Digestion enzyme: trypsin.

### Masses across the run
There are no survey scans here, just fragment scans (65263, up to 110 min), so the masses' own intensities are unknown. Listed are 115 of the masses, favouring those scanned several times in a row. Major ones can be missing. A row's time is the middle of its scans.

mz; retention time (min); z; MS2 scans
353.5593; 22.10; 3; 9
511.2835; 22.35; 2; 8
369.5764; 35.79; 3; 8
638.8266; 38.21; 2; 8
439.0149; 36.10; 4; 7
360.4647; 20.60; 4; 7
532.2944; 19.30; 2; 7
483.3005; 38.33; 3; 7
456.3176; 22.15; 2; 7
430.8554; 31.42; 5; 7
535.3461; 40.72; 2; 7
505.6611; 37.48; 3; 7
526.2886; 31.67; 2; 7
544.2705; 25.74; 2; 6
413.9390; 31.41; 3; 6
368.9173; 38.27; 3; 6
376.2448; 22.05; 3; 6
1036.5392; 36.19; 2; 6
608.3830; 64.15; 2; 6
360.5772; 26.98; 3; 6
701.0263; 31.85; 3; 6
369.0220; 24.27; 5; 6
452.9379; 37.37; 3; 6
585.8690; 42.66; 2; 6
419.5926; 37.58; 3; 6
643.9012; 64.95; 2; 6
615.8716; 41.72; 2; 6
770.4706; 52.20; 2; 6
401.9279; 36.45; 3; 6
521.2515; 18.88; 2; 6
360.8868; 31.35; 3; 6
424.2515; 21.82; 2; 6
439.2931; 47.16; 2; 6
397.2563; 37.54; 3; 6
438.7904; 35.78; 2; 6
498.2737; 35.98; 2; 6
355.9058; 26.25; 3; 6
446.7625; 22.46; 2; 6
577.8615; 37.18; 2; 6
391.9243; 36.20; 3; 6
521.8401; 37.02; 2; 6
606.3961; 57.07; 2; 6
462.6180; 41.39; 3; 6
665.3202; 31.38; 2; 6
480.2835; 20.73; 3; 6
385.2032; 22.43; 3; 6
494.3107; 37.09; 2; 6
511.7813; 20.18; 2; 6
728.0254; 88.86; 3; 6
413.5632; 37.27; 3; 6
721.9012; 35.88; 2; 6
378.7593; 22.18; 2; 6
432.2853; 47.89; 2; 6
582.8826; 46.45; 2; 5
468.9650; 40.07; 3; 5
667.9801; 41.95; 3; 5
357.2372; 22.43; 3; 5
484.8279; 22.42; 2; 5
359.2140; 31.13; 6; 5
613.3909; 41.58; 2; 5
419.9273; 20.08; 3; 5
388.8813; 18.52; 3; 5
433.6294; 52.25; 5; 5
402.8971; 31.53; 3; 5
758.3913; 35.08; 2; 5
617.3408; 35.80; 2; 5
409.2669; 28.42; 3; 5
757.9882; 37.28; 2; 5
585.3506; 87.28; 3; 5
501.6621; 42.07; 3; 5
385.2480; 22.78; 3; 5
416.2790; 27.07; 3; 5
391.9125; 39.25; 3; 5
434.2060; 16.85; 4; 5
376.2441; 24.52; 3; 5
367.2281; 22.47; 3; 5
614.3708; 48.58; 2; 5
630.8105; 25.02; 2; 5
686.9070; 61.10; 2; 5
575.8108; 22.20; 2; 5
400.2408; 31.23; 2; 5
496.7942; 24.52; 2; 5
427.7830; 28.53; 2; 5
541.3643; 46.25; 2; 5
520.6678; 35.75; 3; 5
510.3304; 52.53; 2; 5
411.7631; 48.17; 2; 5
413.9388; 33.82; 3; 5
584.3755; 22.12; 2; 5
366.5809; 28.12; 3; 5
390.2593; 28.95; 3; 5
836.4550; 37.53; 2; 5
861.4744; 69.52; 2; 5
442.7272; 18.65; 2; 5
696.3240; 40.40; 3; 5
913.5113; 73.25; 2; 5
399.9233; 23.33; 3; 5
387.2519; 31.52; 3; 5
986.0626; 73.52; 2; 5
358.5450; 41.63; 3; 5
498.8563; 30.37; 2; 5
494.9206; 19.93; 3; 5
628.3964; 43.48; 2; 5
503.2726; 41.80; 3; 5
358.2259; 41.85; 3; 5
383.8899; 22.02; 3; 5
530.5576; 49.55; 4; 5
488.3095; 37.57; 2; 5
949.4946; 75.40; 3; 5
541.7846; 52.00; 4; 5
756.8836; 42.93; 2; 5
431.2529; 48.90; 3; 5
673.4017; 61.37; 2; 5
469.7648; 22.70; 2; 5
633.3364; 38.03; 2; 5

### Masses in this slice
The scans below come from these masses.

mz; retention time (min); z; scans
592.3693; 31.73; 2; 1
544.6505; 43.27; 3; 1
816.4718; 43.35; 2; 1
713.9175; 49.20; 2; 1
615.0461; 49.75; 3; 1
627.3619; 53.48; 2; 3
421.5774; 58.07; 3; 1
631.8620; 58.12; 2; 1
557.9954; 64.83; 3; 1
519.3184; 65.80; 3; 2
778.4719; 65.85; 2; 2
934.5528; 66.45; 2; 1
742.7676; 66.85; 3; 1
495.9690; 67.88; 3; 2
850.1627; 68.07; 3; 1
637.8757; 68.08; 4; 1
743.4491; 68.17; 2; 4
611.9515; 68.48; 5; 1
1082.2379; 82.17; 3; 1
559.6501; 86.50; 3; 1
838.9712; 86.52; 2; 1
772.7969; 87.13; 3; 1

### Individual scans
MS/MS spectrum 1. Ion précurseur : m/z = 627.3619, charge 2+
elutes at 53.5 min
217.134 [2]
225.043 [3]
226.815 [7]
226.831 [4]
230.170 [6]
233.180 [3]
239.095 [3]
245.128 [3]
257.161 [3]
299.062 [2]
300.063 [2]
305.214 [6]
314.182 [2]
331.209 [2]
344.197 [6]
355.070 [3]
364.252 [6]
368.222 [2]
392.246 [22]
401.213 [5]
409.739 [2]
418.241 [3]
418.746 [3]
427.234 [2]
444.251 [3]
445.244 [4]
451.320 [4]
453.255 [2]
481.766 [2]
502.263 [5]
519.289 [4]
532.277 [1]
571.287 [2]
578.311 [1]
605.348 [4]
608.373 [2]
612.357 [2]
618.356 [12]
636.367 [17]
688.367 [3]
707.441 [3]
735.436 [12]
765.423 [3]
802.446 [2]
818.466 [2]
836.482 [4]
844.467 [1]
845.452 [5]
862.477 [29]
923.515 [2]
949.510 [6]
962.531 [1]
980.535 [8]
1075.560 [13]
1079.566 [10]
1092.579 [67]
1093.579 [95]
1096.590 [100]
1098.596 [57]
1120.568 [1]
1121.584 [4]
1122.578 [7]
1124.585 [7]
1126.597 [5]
Interpretation: [TMTpro]-SPFVTSGVR - confident
Annotated peaks: y2-NH3+ (257.161) | cleaved tag (305.214) | y3-NH3+ (314.182) | y3+ (331.209) | int. PFV (344.197) | a1+ (364.252) | b1+ (392.246) | y4-NH3+ (401.213) | y4+ (418.241) | int. PFVT (445.244) | y5-NH3+ (502.263) | y5+ (519.289) | int. PFVTS (532.277) | a3+ (608.373) | y6+ (618.356) | b3+ (636.367) | a4+ (707.441) | b4+ (735.436) | y7+ (765.423) | b5-H2O+ (818.466) | b5+ (836.482) | y8-H2O+ (844.467) | y8-NH3+ (845.452) | y8+ (862.477) | b6+ (923.515) | b7-H2O+ (962.531) | b7+ (980.535)

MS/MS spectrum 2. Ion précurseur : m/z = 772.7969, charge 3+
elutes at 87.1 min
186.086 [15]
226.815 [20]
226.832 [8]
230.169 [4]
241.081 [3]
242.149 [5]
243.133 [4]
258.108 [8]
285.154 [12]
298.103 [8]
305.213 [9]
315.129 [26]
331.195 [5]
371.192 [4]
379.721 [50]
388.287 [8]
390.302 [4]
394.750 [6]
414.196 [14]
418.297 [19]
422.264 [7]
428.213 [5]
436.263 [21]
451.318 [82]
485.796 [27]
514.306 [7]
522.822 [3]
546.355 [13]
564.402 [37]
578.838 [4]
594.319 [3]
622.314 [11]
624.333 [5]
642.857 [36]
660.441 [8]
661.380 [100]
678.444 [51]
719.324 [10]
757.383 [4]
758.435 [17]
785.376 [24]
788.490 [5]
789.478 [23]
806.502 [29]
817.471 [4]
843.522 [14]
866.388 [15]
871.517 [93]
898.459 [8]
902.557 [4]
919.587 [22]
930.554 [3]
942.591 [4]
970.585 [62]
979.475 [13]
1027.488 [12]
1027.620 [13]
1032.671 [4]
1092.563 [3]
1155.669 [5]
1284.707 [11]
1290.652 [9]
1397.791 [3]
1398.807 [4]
Interpretation: [TMTpro]-IQDPIVGQEILQNLK[TMTpro] - possible or [TMTpro]-IQDPLVGQELLQNLK[TMTpro] - possible
Annotated peaks (top candidate): int. GQ (186.086) | int. LQ (242.149) | int. EI (243.133) | int. QE (258.108) | int. VGQ (285.154) | cleaved tag (305.213) | int. GQE (315.129) | int. QEI (371.192) | a1+ (390.302) | int. VGQE (414.196) | b1+ (418.297) | int. GQEI (428.213) | y1+ (451.318) | b2+ (546.355) | y2+ (564.402) | int. PIVGQE (624.333) | b3+ (661.380) | y3+ (678.444) | b4+ (758.435) | y4-H2O+ (788.490) | y4-NH3+ (789.478) | y4+ (806.502) | a5+ (843.522) | b5+ (871.517) | y5-NH3+ (902.557) | y5+ (919.587) | a6+ (942.591) | b6+ (970.585) | y6+ (1032.671) | b8+ (1155.669) | b9+ (1284.707) | b10+ (1397.791)

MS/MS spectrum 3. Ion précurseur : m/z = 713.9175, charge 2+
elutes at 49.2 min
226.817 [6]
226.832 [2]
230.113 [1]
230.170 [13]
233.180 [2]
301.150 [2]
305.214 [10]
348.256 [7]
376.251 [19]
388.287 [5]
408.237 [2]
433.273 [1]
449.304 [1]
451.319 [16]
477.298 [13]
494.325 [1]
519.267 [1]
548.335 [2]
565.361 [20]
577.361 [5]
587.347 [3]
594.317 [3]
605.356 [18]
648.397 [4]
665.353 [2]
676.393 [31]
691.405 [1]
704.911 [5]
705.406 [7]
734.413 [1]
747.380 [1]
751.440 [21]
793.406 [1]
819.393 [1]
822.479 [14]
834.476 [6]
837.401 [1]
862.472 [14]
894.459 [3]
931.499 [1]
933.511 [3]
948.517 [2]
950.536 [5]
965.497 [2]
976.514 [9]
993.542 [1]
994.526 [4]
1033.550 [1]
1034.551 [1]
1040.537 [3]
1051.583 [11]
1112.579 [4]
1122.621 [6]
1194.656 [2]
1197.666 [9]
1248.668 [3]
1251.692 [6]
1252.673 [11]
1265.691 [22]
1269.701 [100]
Interpretation: [TMTpro]-ATQAWNK[TMTpro] - confident
Annotated peaks: int. TQ (230.113) | int. TQA (301.150) | cleaved tag (305.214) | a1+ (348.256) | b1+ (376.251) | a2+ (449.304) | y1+ (451.319) | b2+ (477.298) | y2-NH3+ (548.335) | y2+ (565.361) | a3+ (577.361) | b3-H2O+ (587.347) | b3+ (605.356) | a4+ (648.397) | b4+ (676.393) | p-H2O++ (704.911) | p-NH3++ (705.406) | y3-NH3+ (734.413) | y3+ (751.440) | y4+ (822.479) | a5+ (834.476) | b5+ (862.472) | y5-NH3+ (933.511) | a6+ (948.517) | y5+ (950.536) | b6+ (976.514) | y6-NH3+ (1034.551) | y6+ (1051.583)

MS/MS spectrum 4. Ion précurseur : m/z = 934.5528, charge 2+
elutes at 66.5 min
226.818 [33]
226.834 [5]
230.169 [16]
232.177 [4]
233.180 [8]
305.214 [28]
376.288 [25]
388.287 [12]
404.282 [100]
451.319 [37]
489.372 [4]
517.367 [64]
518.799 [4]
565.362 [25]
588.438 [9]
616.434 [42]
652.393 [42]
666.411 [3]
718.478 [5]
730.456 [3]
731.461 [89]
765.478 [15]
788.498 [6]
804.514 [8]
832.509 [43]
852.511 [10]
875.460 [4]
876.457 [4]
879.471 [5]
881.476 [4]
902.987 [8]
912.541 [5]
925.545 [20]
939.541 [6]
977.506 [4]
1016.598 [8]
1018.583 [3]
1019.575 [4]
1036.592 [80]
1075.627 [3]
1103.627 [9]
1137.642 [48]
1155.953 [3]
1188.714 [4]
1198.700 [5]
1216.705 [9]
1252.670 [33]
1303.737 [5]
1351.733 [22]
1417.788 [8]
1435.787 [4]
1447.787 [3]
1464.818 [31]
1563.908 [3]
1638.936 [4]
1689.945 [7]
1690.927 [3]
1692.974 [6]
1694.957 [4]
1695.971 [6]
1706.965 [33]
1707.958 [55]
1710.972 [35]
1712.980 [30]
Interpretation: [TMTpro]-VLVDTPSSLSNK[TMTpro] - confident
Annotated peaks: cleaved tag (305.214) | a1+ (376.288) | b1+ (404.282) | y1+ (451.319) | a2+ (489.372) | b2+ (517.367) | y7++ (518.799) | y2+ (565.362) | a3+ (588.438) | b3+ (616.434) | y3+ (652.393) | b4+ (731.461) | y4+ (765.478) | a5+ (804.514) | b5+ (832.509) | y5+ (852.511) | p-H2O++ (925.545) | y6+ (939.541) | b7+ (1016.598) | y7-H2O+ (1018.583) | y7-NH3+ (1019.575) | y7+ (1036.592) | a8+ (1075.627) | b8+ (1103.627) | y8+ (1137.642) | a9+ (1188.714) | b9-H2O+ (1198.700) | b9+ (1216.705) | y9+ (1252.670) | b10+ (1303.737) | y10+ (1351.733) | b11+ (1417.788) | y11-NH3+ (1447.787) | y11+ (1464.818)

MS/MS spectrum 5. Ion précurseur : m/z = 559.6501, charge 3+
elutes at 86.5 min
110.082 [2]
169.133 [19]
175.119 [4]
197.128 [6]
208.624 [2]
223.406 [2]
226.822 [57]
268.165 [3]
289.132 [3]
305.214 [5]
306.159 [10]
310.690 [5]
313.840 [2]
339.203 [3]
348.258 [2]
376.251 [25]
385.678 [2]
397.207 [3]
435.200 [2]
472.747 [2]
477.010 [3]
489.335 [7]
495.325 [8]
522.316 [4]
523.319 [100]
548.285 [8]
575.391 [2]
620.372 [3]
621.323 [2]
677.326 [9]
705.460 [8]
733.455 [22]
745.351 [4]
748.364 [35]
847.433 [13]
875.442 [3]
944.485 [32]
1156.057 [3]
Interpretation: [TMTpro]-AFPLPVAEIEMR - confident
Annotated peaks: int. PV-CO (169.133) | y1+ (175.119) | int. PV (197.128) | int. PVA (268.165) | y2-NH3+ (289.132) | cleaved tag (305.214) | y2+ (306.159) | a1+ (348.258) | b1+ (376.251) | int. PVAE (397.207) | y3+ (435.200) | y8++ (472.747) | a2+ (495.325) | b2+ (523.319) | y4+ (548.285) | b3+ (620.372) | y5+ (677.326) | a4+ (705.460) | b4+ (733.455) | y6+ (748.364) | y7+ (847.433) | y8+ (944.485)

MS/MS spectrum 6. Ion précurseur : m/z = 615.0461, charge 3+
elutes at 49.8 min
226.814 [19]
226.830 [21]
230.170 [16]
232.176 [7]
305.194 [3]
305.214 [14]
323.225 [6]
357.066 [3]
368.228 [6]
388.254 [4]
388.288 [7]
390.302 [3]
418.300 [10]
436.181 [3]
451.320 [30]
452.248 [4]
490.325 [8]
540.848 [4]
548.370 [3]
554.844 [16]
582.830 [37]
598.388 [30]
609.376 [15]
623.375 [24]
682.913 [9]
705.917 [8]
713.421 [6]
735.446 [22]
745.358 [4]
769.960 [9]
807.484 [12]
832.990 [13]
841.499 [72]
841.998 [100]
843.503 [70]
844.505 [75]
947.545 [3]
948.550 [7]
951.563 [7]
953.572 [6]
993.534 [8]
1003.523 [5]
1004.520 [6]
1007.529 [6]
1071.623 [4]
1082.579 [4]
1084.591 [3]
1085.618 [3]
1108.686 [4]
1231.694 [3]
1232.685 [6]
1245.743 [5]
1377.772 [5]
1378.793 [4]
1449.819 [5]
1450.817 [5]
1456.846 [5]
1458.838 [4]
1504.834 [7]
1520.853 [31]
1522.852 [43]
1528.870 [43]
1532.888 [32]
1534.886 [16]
Interpretation: [TMTpro]-LK[TMTpro]EEHFK[TMTpro] - confident
Annotated peaks: cleaved tag (305.214) | y3++ (368.228) | a1+ (390.302) | b1+ (418.300) | y1+ (451.320) | b3++ (490.325) | b4++ (554.844) | y2+ (598.388) | p-NH3+++ (609.376) | b5++ (623.375) | y6++ (713.421) | y3+ (735.446) | y5+ (993.534) | b4+ (1108.686) | b5+ (1245.743)

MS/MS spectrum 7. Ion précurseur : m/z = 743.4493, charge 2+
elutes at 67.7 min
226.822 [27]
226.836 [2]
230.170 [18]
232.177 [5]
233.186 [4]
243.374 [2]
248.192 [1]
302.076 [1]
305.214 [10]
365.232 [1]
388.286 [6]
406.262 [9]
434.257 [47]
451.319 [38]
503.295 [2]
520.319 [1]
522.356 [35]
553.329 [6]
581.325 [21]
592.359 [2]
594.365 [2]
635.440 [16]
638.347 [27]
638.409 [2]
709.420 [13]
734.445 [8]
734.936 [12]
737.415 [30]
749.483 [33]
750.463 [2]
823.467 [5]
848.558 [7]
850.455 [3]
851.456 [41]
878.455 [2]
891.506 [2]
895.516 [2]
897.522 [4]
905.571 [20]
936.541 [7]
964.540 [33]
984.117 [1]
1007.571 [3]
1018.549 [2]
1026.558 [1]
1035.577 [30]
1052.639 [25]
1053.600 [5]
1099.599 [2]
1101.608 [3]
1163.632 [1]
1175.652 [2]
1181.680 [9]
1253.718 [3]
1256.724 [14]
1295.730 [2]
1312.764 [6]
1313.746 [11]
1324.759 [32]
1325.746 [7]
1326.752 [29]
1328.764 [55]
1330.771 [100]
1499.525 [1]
Interpretation: [TMTpro]-EFGVNLAK[TMTpro] - confident
Annotated peaks: cleaved tag (305.214) | a1+ (406.262) | b1+ (434.257) | y1+ (451.319) | y2+ (522.356) | a2+ (553.329) | b2+ (581.325) | y3+ (635.440) | b3+ (638.347) | a4+ (709.420) | p-H2O++ (734.445) | p-NH3++ (734.936) | b4+ (737.415) | y4+ (749.483) | a5+ (823.467) | y5+ (848.558) | b5+ (851.456) | y6+ (905.571) | a6+ (936.541) | b6+ (964.540) | b7-NH3+ (1018.549) | b7+ (1035.577) | y7+ (1052.639)

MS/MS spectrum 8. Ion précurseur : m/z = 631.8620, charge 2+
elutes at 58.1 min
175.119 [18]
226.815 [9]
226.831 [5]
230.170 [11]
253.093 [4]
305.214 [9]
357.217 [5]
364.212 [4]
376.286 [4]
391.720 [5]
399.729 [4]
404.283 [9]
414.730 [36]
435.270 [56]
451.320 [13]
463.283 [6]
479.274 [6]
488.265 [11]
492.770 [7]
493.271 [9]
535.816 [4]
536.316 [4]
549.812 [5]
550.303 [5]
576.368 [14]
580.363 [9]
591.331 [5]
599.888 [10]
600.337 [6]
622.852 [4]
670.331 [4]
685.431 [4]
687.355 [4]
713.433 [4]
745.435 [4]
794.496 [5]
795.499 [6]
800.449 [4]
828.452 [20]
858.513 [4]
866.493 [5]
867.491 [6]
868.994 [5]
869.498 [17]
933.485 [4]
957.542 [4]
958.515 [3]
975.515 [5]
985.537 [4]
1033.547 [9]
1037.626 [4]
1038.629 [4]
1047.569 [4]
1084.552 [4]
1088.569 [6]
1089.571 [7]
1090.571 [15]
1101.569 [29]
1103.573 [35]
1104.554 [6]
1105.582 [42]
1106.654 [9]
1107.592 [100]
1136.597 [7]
Interpretation: [TMTpro]-GTLHDFLR - confident
Annotated peaks: y1+ (175.119) | cleaved tag (305.214) | b4++ (357.217) | y6-H2O++ (391.720) | b5++ (414.730) | y3+ (435.270) | b2+ (463.283) | b6++ (488.265) | y4+ (550.303) | b3+ (576.368) | p-H2O++ (622.852) | y5-NH3+ (670.331) | a4+ (685.431) | y5+ (687.355) | b4+ (713.433) | b5+ (828.452) | b6+ (975.515)

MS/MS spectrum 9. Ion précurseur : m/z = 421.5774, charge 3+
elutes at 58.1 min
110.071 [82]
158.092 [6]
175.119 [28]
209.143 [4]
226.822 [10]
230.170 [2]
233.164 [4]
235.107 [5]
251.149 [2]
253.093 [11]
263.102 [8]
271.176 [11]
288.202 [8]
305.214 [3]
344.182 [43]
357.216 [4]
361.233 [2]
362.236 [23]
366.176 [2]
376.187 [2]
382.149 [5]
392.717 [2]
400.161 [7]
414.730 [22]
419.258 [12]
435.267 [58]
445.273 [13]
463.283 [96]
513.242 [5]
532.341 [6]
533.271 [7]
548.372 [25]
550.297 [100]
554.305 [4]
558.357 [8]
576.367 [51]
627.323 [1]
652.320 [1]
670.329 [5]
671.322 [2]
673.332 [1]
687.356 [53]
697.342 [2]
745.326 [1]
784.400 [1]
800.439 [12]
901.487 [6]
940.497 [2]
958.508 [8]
The same neutral mass as scan 8, in a different charge state and at about the same time. The peaks in common include that scan's b2+, b3+, b4++, b5++, y1+, y3+, y4+ and y5+.
Interpretation: [TMTpro]-GTLHDFLR - confident
Annotated peaks: imm H (110.071) | y1-NH3+ (158.092) | y1+ (175.119) | int. DF-CO (235.107) | int. LH (251.149) | int. HD (253.093) | int. DF (263.102) | y2-NH3+ (271.176) | y2+ (288.202) | cleaved tag (305.214) | y5++ (344.182) | b4++ (357.216) | b1+ (362.236) | int. LHD (366.176) | int. DFL (376.187) | int. HDF (400.161) | b5++ (414.730) | y3+ (435.267) | b2-H2O+ (445.273) | b2+ (463.283) | int. LHDF (513.242) | y4-NH3+ (533.271) | a3+ (548.372) | y4+ (550.297) | b3-H2O+ (558.357) | b3+ (576.367) | y5-NH3+ (670.329) | y5+ (687.356) | y6+ (800.439) | y7+ (901.487)

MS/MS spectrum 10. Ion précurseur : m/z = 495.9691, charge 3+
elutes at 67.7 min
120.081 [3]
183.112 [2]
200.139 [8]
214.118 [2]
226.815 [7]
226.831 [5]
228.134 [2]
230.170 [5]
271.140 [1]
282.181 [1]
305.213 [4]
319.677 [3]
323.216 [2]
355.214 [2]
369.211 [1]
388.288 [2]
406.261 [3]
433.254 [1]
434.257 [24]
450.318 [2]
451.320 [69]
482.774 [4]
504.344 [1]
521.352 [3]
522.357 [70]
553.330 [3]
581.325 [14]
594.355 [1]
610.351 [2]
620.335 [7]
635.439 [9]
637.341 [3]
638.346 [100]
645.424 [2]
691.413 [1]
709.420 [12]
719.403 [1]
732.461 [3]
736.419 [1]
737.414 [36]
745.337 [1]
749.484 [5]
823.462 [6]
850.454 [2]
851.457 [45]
The same neutral mass as scan 7, at another charge and at about the same time. Shared peaks include scan 7's b2+, b3+, b4+, b5+, y1+, y2+, y3+ and y4+.
Interpretation: [TMTpro]-EFGVNLAK[TMTpro] - confident
Annotated peaks: imm F (120.081) | int. NL-CO (200.139) | int. VN (214.118) | int. NL (228.134) | int. GVN (271.140) | cleaved tag (305.213) | a1+ (406.261) | b1+ (434.257) | y1+ (451.320) | y2-H2O+ (504.344) | y2+ (522.357) | a2+ (553.330) | b2+ (581.325) | a3+ (610.351) | b3-H2O+ (620.335) | y3+ (635.439) | b3+ (638.346) | a4+ (709.420) | b4-H2O+ (719.403) | y4-NH3+ (732.461) | b4+ (737.414) | y4+ (749.484) | a5+ (823.462) | b5+ (851.457)

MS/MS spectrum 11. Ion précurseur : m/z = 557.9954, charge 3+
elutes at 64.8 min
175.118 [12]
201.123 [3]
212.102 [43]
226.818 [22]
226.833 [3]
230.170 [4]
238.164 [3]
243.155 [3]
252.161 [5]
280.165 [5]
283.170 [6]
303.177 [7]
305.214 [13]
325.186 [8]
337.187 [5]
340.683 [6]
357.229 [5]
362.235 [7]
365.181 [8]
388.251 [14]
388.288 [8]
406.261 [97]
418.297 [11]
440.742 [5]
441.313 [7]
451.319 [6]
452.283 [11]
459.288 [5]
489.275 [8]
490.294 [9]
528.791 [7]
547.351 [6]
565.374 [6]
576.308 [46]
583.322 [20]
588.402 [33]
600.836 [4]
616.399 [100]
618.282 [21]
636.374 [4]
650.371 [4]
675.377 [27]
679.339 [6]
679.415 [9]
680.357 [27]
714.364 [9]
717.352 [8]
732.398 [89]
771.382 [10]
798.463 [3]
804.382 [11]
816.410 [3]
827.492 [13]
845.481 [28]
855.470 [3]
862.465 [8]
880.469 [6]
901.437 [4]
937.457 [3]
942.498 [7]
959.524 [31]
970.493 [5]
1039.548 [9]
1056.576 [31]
Interpretation: [TMTpro]-TPIPNLGVSNTVR - confident
Annotated peaks: y1+ (175.118) | int. TV (201.123) | int. PN (212.102) | cleaved tag (305.214) | int. IPN (325.186) | b1+ (406.261) | y4+ (489.275) | y10++ (528.791) | y5+ (576.308) | a3+ (588.402) | b3+ (616.399) | y6+ (675.377) | y7+ (732.398) | b5+ (827.492) | y8+ (845.481) | y9-NH3+ (942.498) | y9+ (959.524) | y10-NH3+ (1039.548) | y10+ (1056.576)

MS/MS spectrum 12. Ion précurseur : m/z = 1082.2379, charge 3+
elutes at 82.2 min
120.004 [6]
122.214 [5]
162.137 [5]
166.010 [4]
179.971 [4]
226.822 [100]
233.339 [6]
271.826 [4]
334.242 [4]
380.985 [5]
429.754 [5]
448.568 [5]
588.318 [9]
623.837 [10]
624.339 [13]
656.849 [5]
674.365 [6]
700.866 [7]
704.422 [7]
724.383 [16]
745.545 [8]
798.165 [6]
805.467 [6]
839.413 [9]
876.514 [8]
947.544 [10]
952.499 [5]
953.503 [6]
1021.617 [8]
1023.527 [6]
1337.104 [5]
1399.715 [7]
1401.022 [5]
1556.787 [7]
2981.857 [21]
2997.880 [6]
Interpretation: [TMTpro]-INTATAANNATAVTAGVVYNALN[Deamidated]GNIAHGR - probable
Annotated peaks: b4+ (704.422) | y7+ (724.383) | b5+ (805.467) | y8+ (839.413) | b6+ (876.514) | b7+ (947.544) | y9+ (952.499) | y9+ isotope (953.503) | y10+ (1023.527) | y13+ (1399.715)

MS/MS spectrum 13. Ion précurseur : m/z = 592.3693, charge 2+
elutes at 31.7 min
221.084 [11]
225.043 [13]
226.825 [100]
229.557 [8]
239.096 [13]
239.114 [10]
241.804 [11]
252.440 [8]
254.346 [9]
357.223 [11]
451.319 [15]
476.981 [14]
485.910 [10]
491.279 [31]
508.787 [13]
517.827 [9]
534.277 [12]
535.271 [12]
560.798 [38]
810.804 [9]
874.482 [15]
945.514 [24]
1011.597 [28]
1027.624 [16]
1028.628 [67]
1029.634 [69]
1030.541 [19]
Interpretation: unidentified

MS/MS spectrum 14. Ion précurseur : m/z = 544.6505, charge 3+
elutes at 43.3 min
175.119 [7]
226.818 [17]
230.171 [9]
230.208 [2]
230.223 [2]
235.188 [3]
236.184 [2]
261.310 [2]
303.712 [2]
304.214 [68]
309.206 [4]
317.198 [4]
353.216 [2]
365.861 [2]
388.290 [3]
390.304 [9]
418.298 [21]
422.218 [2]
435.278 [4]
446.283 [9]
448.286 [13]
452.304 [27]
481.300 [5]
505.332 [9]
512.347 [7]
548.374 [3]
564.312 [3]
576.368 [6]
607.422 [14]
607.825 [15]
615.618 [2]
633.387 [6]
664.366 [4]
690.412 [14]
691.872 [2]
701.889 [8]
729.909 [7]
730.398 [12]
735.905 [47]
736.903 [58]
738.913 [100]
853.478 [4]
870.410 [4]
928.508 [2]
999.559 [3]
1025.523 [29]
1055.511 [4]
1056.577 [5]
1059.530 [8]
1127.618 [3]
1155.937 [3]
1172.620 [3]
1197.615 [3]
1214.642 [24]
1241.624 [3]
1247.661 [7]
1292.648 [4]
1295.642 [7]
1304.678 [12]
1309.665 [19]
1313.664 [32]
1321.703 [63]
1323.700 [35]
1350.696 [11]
Interpretation: [TMTpro]-ISAGGYGDK[TMTpro]R - confident
Annotated peaks: y1+ (175.119) | y2++ (304.214) | y3-NH3++ (353.216) | a1+ (390.304) | b1+ (418.298) | b2+ (505.332) | a3+ (548.374) | y8++ (564.312) | b3+ (576.368) | y2+ (607.422) | y9++ (607.825) | b4+ (633.387) | b5+ (690.412) | b6+ (853.478) | y6+ (999.559) | b8+ (1025.523) | y7+ (1056.577) | y8+ (1127.618) | y9-NH3+ (1197.615) | y9+ (1214.642)

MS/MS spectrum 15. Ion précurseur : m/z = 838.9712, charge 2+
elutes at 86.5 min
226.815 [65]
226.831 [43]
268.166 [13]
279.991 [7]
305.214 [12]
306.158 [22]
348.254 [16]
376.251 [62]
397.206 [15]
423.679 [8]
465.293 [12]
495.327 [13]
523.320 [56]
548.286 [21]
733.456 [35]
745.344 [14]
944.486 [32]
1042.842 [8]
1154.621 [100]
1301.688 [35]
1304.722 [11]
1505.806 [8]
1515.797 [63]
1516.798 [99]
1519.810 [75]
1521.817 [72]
The same neutral mass as scan 5, at another charge and at about the same time. The peaks in common include that scan's b1+, b2+, b4+, y2+, y4+ and y8+.
Interpretation: [TMTpro]-AFPLPVAEIEMR - probable
Annotated peaks: int. PVA (268.166) | cleaved tag (305.214) | y2+ (306.158) | a1+ (348.254) | b1+ (376.251) | int. PVAE (397.206) | a2+ (495.327) | b2+ (523.320) | y4+ (548.286) | b4+ (733.456) | y8+ (944.486) | y10+ (1154.621) | y11+ (1301.688)

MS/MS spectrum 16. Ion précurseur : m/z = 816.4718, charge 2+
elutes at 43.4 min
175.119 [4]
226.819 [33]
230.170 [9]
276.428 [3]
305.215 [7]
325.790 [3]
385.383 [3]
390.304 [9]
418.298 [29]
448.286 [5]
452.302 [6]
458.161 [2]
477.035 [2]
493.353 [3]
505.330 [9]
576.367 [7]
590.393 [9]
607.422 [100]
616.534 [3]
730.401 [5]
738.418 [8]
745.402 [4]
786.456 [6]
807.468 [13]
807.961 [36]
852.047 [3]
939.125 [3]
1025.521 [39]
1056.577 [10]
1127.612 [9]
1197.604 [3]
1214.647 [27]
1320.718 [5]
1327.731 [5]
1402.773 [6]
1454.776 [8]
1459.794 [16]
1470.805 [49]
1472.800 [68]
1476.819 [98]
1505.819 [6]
The same neutral mass as scan 14, in a different charge state and at about the same time. The peaks in common include that scan's b2+, b3+, b8+, y1+, y2+, y7+, y8+ and y9+.
Interpretation: [TMTpro]-ISAGGYGDK[TMTpro]R - confident
Annotated peaks: y1+ (175.119) | cleaved tag (305.215) | a1+ (390.304) | b1+ (418.298) | b2+ (505.330) | b3+ (576.367) | y2-NH3+ (590.393) | y2+ (607.422) | p-H2O++ (807.468) | p-NH3++ (807.961) | b8+ (1025.521) | y7+ (1056.577) | y8+ (1127.612) | y9+ (1214.647)

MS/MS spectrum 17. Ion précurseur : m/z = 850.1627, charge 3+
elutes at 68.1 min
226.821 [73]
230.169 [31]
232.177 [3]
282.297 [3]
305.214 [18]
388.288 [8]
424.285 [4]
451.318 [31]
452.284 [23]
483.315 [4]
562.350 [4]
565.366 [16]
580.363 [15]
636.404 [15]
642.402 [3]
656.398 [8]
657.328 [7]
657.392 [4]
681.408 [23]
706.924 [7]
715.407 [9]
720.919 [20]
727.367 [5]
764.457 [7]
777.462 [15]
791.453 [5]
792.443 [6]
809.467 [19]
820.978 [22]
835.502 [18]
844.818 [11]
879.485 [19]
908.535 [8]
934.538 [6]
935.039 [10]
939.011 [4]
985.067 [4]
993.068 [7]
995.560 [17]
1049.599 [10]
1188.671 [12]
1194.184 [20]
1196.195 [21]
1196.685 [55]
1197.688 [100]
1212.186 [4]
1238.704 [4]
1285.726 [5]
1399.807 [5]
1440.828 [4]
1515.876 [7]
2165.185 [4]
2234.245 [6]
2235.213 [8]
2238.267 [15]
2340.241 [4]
Interpretation: [TMTpro]-FLAQDK[TMTpro]ELSVQTEK[TMTpro] - confident
Annotated peaks: cleaved tag (305.214) | a1+ (424.285) | y1+ (451.318) | b1+ (452.284) | y2-H2O+ (562.350) | b2+ (565.366) | y2+ (580.363) | b3+ (636.404) | b6++ (656.398) | y3+ (681.408) | b7++ (720.919) | b4+ (764.457) | b8++ (777.462) | y4-H2O+ (791.453) | y4-NH3+ (792.443) | y4+ (809.467) | b9++ (820.978) | y9++ (835.502) | b5+ (879.485) | y5+ (908.535) | b11++ (934.538) | b11++ isotope (935.039) | b12++ (985.067) | y6+ (995.560) | b13++ (1049.599) | b7+ (1440.828)

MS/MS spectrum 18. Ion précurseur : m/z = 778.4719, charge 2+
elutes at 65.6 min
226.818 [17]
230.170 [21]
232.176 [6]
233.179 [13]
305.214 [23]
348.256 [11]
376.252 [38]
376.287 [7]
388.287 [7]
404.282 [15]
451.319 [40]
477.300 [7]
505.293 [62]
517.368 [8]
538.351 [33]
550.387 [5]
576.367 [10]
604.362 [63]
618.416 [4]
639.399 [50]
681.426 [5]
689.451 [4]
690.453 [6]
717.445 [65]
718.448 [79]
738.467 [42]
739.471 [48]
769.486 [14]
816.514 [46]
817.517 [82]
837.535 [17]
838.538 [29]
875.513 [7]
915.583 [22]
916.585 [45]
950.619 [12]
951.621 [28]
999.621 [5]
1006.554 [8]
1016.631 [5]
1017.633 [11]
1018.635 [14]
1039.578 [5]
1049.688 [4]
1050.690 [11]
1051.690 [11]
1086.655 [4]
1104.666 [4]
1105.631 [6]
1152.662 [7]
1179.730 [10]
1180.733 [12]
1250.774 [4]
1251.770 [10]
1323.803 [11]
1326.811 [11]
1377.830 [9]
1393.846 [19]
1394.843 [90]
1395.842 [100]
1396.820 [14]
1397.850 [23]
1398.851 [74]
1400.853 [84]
Interpretation: [TMTpro]-VLTQEMVK[TMTpro] - probable
Annotated peaks: cleaved tag (305.214) | a1+ (376.287) | b1+ (404.282) | y1+ (451.319) | b2+ (517.368) | y2+ (550.387) | b3+ (618.416) | y3+ (681.426) | b5+ (875.513) | b6+ (1006.554) | y6+ (1039.578) | b7+ (1105.631) | y7+ (1152.662)
Likely also present: [TMTpro]-AEVLVVTSK[TMTpro], charge 2, m/z 777.49; its peaks: b2+ (505.293) | y2+ (538.351) | b3+ (604.362) | y3+ (639.399) | b4+ (717.445) | y4+ (738.467) | b5+ (816.514) | y5+ (837.535) | b6+ (915.583) | y6+ (950.619) | b7+ (1016.631) | y7+ (1049.688)

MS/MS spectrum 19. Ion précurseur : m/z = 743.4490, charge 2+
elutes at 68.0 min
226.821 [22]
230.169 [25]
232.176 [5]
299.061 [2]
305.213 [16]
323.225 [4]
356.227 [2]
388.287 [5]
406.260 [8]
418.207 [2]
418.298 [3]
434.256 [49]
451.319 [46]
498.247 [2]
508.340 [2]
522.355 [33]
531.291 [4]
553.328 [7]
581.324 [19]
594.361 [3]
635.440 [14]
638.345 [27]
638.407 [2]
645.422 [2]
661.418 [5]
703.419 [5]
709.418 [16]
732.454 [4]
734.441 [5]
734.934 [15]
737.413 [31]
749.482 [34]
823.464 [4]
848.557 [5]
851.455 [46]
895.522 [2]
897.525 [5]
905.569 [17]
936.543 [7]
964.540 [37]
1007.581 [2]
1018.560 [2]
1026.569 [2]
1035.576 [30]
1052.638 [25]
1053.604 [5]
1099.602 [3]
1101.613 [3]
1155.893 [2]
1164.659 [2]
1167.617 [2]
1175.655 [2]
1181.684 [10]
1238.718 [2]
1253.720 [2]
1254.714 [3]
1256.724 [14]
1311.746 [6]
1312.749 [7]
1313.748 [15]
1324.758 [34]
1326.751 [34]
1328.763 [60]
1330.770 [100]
Same precursor as scan 7 and at about the same time. Shared peaks include that scan's b7+, y1+, y2+, y3+, y4+, y5+, y6+ and y7+.
Interpretation: [TMTpro]-EFGVNLAK[TMTpro] - confident
Annotated peaks: cleaved tag (305.213) | a1+ (406.260) | int. FGVN (418.207) | b1+ (434.256) | y1+ (451.319) | y2+ (522.355) | a2+ (553.328) | b2+ (581.324) | y3+ (635.440) | b3+ (638.345) | a4+ (709.418) | y4-NH3+ (732.454) | p-H2O++ (734.441) | p-NH3++ (734.934) | b4+ (737.413) | y4+ (749.482) | a5+ (823.464) | y5+ (848.557) | b5+ (851.455) | y6+ (905.569) | a6+ (936.543) | b6+ (964.540) | a7+ (1007.581) | b7+ (1035.576) | y7+ (1052.638)

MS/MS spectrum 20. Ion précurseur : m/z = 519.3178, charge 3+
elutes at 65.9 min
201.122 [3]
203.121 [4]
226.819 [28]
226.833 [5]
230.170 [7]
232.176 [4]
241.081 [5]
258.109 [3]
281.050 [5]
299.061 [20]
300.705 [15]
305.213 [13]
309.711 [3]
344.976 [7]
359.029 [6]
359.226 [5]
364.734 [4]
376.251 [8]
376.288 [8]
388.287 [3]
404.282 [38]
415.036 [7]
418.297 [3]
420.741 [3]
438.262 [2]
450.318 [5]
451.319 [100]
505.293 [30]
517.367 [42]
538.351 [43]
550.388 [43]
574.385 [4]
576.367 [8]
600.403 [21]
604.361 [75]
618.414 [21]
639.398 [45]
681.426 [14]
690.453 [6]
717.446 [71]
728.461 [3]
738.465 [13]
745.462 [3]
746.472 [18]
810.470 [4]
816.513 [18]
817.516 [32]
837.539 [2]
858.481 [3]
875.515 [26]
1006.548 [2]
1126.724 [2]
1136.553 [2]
Same neutral mass as scan 18, in a different charge state and at about the same time. The peaks in common include that scan's b1+, b2+, b3+, b5+, b6+, y1+, y2+ and y3+.
Interpretation: [TMTpro]-VLTQEMVK[TMTpro] - confident
Annotated peaks: cleaved tag (305.213) | a1+ (376.288) | b1+ (404.282) | y1+ (451.319) | b2+ (517.367) | y2+ (550.388) | b3-H2O+ (600.403) | b3+ (618.414) | y3+ (681.426) | b4-H2O+ (728.461) | b4+ (746.472) | y4+ (810.470) | b5-NH3+ (858.481) | b5+ (875.515) | b6+ (1006.548)
Likely also present: [TMTpro]-AEVLVVTSK[TMTpro], charge 3, m/z 518.66; its peaks: b2+ (505.293) | y2+ (538.351) | b3+ (604.361) | y3+ (639.398) | b4+ (717.446) | y4+ (738.465) | b5+ (816.513) | y5+ (837.539)

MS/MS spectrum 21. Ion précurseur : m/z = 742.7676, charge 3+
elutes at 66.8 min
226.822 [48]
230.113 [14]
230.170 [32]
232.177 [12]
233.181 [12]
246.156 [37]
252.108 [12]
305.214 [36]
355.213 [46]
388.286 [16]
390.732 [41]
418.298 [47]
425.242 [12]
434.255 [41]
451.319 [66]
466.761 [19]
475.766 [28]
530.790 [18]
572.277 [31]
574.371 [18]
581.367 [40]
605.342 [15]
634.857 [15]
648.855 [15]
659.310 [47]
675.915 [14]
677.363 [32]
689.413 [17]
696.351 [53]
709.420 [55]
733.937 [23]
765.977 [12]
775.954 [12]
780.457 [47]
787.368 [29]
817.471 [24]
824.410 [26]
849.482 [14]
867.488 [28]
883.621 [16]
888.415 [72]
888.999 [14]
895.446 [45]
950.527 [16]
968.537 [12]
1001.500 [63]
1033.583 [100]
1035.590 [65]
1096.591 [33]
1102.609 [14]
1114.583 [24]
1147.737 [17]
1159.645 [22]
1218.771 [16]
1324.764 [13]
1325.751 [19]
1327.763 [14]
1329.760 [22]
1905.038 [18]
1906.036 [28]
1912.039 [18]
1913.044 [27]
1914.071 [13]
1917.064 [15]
Interpretation: [TMTpro]-EFDQALATYK[TMTpro]K[TMTpro] - confident
Annotated peaks: cleaved tag (305.214) | b1+ (434.255) | y1+ (451.319) | y4++ (574.371) | b3+ (696.351) | y8++ (765.977) | b4+ (824.410) | y2+ (883.621) | b5+ (895.446) | y4+ (1147.737) | y5+ (1218.771)

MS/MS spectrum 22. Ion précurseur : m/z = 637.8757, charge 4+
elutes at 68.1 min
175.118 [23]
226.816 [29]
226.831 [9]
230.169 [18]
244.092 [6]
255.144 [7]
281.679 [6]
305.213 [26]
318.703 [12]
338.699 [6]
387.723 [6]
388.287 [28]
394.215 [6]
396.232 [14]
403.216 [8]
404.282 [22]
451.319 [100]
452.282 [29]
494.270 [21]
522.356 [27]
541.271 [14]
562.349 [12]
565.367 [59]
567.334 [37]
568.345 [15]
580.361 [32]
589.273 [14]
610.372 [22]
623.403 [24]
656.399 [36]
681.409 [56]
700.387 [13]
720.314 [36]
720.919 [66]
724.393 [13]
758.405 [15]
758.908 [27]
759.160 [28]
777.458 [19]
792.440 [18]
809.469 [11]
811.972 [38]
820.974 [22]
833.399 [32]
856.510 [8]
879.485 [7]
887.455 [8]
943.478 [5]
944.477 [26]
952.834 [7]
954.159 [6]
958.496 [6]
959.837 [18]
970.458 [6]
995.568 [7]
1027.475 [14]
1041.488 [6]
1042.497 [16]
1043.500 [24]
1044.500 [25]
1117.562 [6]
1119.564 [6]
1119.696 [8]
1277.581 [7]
The same neutral mass as scan 17, at another charge and at about the same time. The peaks in common include that scan's b7++, b8++, b9++, y1+, y2+, y3+, y4+ and y6+.
Interpretation: [TMTpro]-FLAQDK[TMTpro]ELSVQTEK[TMTpro] - confident
Annotated peaks: int. QD (244.092) | y2-H2O++ (281.679) | cleaved tag (305.213) | y4-H2O++ (396.232) | y1+ (451.319) | b1+ (452.282) | y2-H2O+ (562.349) | b2+ (565.367) | y2+ (580.361) | b6++ (656.399) | y3+ (681.409) | b7++ (720.919) | b8++ (777.458) | y4-NH3+ (792.440) | y4+ (809.469) | b9-H2O++ (811.972) | b9++ (820.974) | b5+ (879.485) | y6+ (995.568)
Likely also present: [TMTpro]-NFASYGHLMGEMPR, charge 3, m/z 638.65; its peaks: y1+ (175.118) | y5+ (589.273) | y6+ (720.314) | b4+ (724.393) | y7+ (833.399) | b5+ (887.455) | b6+ (944.477) | y8+ (970.458) | y9+ (1027.475) | y11+ (1277.581)

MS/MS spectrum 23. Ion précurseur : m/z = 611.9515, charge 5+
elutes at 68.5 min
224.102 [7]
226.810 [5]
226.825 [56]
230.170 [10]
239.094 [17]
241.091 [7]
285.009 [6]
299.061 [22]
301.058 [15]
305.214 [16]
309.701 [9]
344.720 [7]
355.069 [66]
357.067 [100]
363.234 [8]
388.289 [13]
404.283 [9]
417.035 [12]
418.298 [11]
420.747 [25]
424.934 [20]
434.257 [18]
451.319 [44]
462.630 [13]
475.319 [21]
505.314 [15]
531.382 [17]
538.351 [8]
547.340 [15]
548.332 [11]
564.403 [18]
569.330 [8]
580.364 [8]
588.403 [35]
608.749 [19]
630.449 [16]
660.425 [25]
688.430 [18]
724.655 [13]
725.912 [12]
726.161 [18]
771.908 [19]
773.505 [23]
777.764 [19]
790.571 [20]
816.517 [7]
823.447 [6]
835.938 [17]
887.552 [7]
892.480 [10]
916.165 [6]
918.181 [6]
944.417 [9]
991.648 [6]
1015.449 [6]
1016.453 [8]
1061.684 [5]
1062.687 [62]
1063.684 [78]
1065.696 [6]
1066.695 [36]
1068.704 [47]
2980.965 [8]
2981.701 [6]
Interpretation: [TMTpro]-VALHDK[TMTpro]LQEFESRNELSK[TMTpro] - confident
Annotated peaks: cleaved tag (305.214) | b4++ (363.234) | b1+ (404.283) | b5++ (420.747) | b6+++ (424.934) | y1+ (451.319) | b7+++ (462.630) | b2+ (475.319) | b8+++ (505.314) | y2+ (538.351) | b9+++ (548.332) | y7++ (569.330) | b3+ (588.403) | y10++ (771.908) | y14+++ (777.764) | y15+++ (823.447) | y11++ (835.938) | y12++ (892.480)

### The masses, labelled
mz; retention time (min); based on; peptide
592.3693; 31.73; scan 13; not assigned
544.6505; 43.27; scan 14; [TMTpro]-ISAGGYGDK[TMTpro]R
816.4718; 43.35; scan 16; [TMTpro]-ISAGGYGDK[TMTpro]R
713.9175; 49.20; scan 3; [TMTpro]-ATQAWNK[TMTpro]
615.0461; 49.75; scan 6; [TMTpro]-LK[TMTpro]EEHFK[TMTpro]
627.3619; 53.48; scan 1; [TMTpro]-SPFVTSGVR
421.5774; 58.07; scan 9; [TMTpro]-GTLHDFLR
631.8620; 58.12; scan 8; [TMTpro]-GTLHDFLR
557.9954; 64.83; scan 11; [TMTpro]-TPIPNLGVSNTVR
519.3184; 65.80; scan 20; [TMTpro]-VLTQEMVK[TMTpro]
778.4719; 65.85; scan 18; [TMTpro]-VLTQEMVK[TMTpro]
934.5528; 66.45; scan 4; [TMTpro]-VLVDTPSSLSNK[TMTpro]
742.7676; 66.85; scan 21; [TMTpro]-EFDQALATYK[TMTpro]K[TMTpro]
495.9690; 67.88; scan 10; [TMTpro]-EFGVNLAK[TMTpro]
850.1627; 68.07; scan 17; [TMTpro]-FLAQDK[TMTpro]ELSVQTEK[TMTpro]
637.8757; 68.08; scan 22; [TMTpro]-FLAQDK[TMTpro]ELSVQTEK[TMTpro]
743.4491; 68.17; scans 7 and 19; [TMTpro]-EFGVNLAK[TMTpro]
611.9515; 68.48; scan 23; [TMTpro]-VALHDK[TMTpro]LQEFESRNELSK[TMTpro]
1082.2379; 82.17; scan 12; [TMTpro]-INTATAANNATAVTAGVVYNALN[Deamidated]GNIAHGR
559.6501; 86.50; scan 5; [TMTpro]-AFPLPVAEIEMR
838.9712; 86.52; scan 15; [TMTpro]-AFPLPVAEIEMR
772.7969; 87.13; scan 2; [TMTpro]-IQDPIVGQEILQNLK[TMTpro] (I or L uncertain)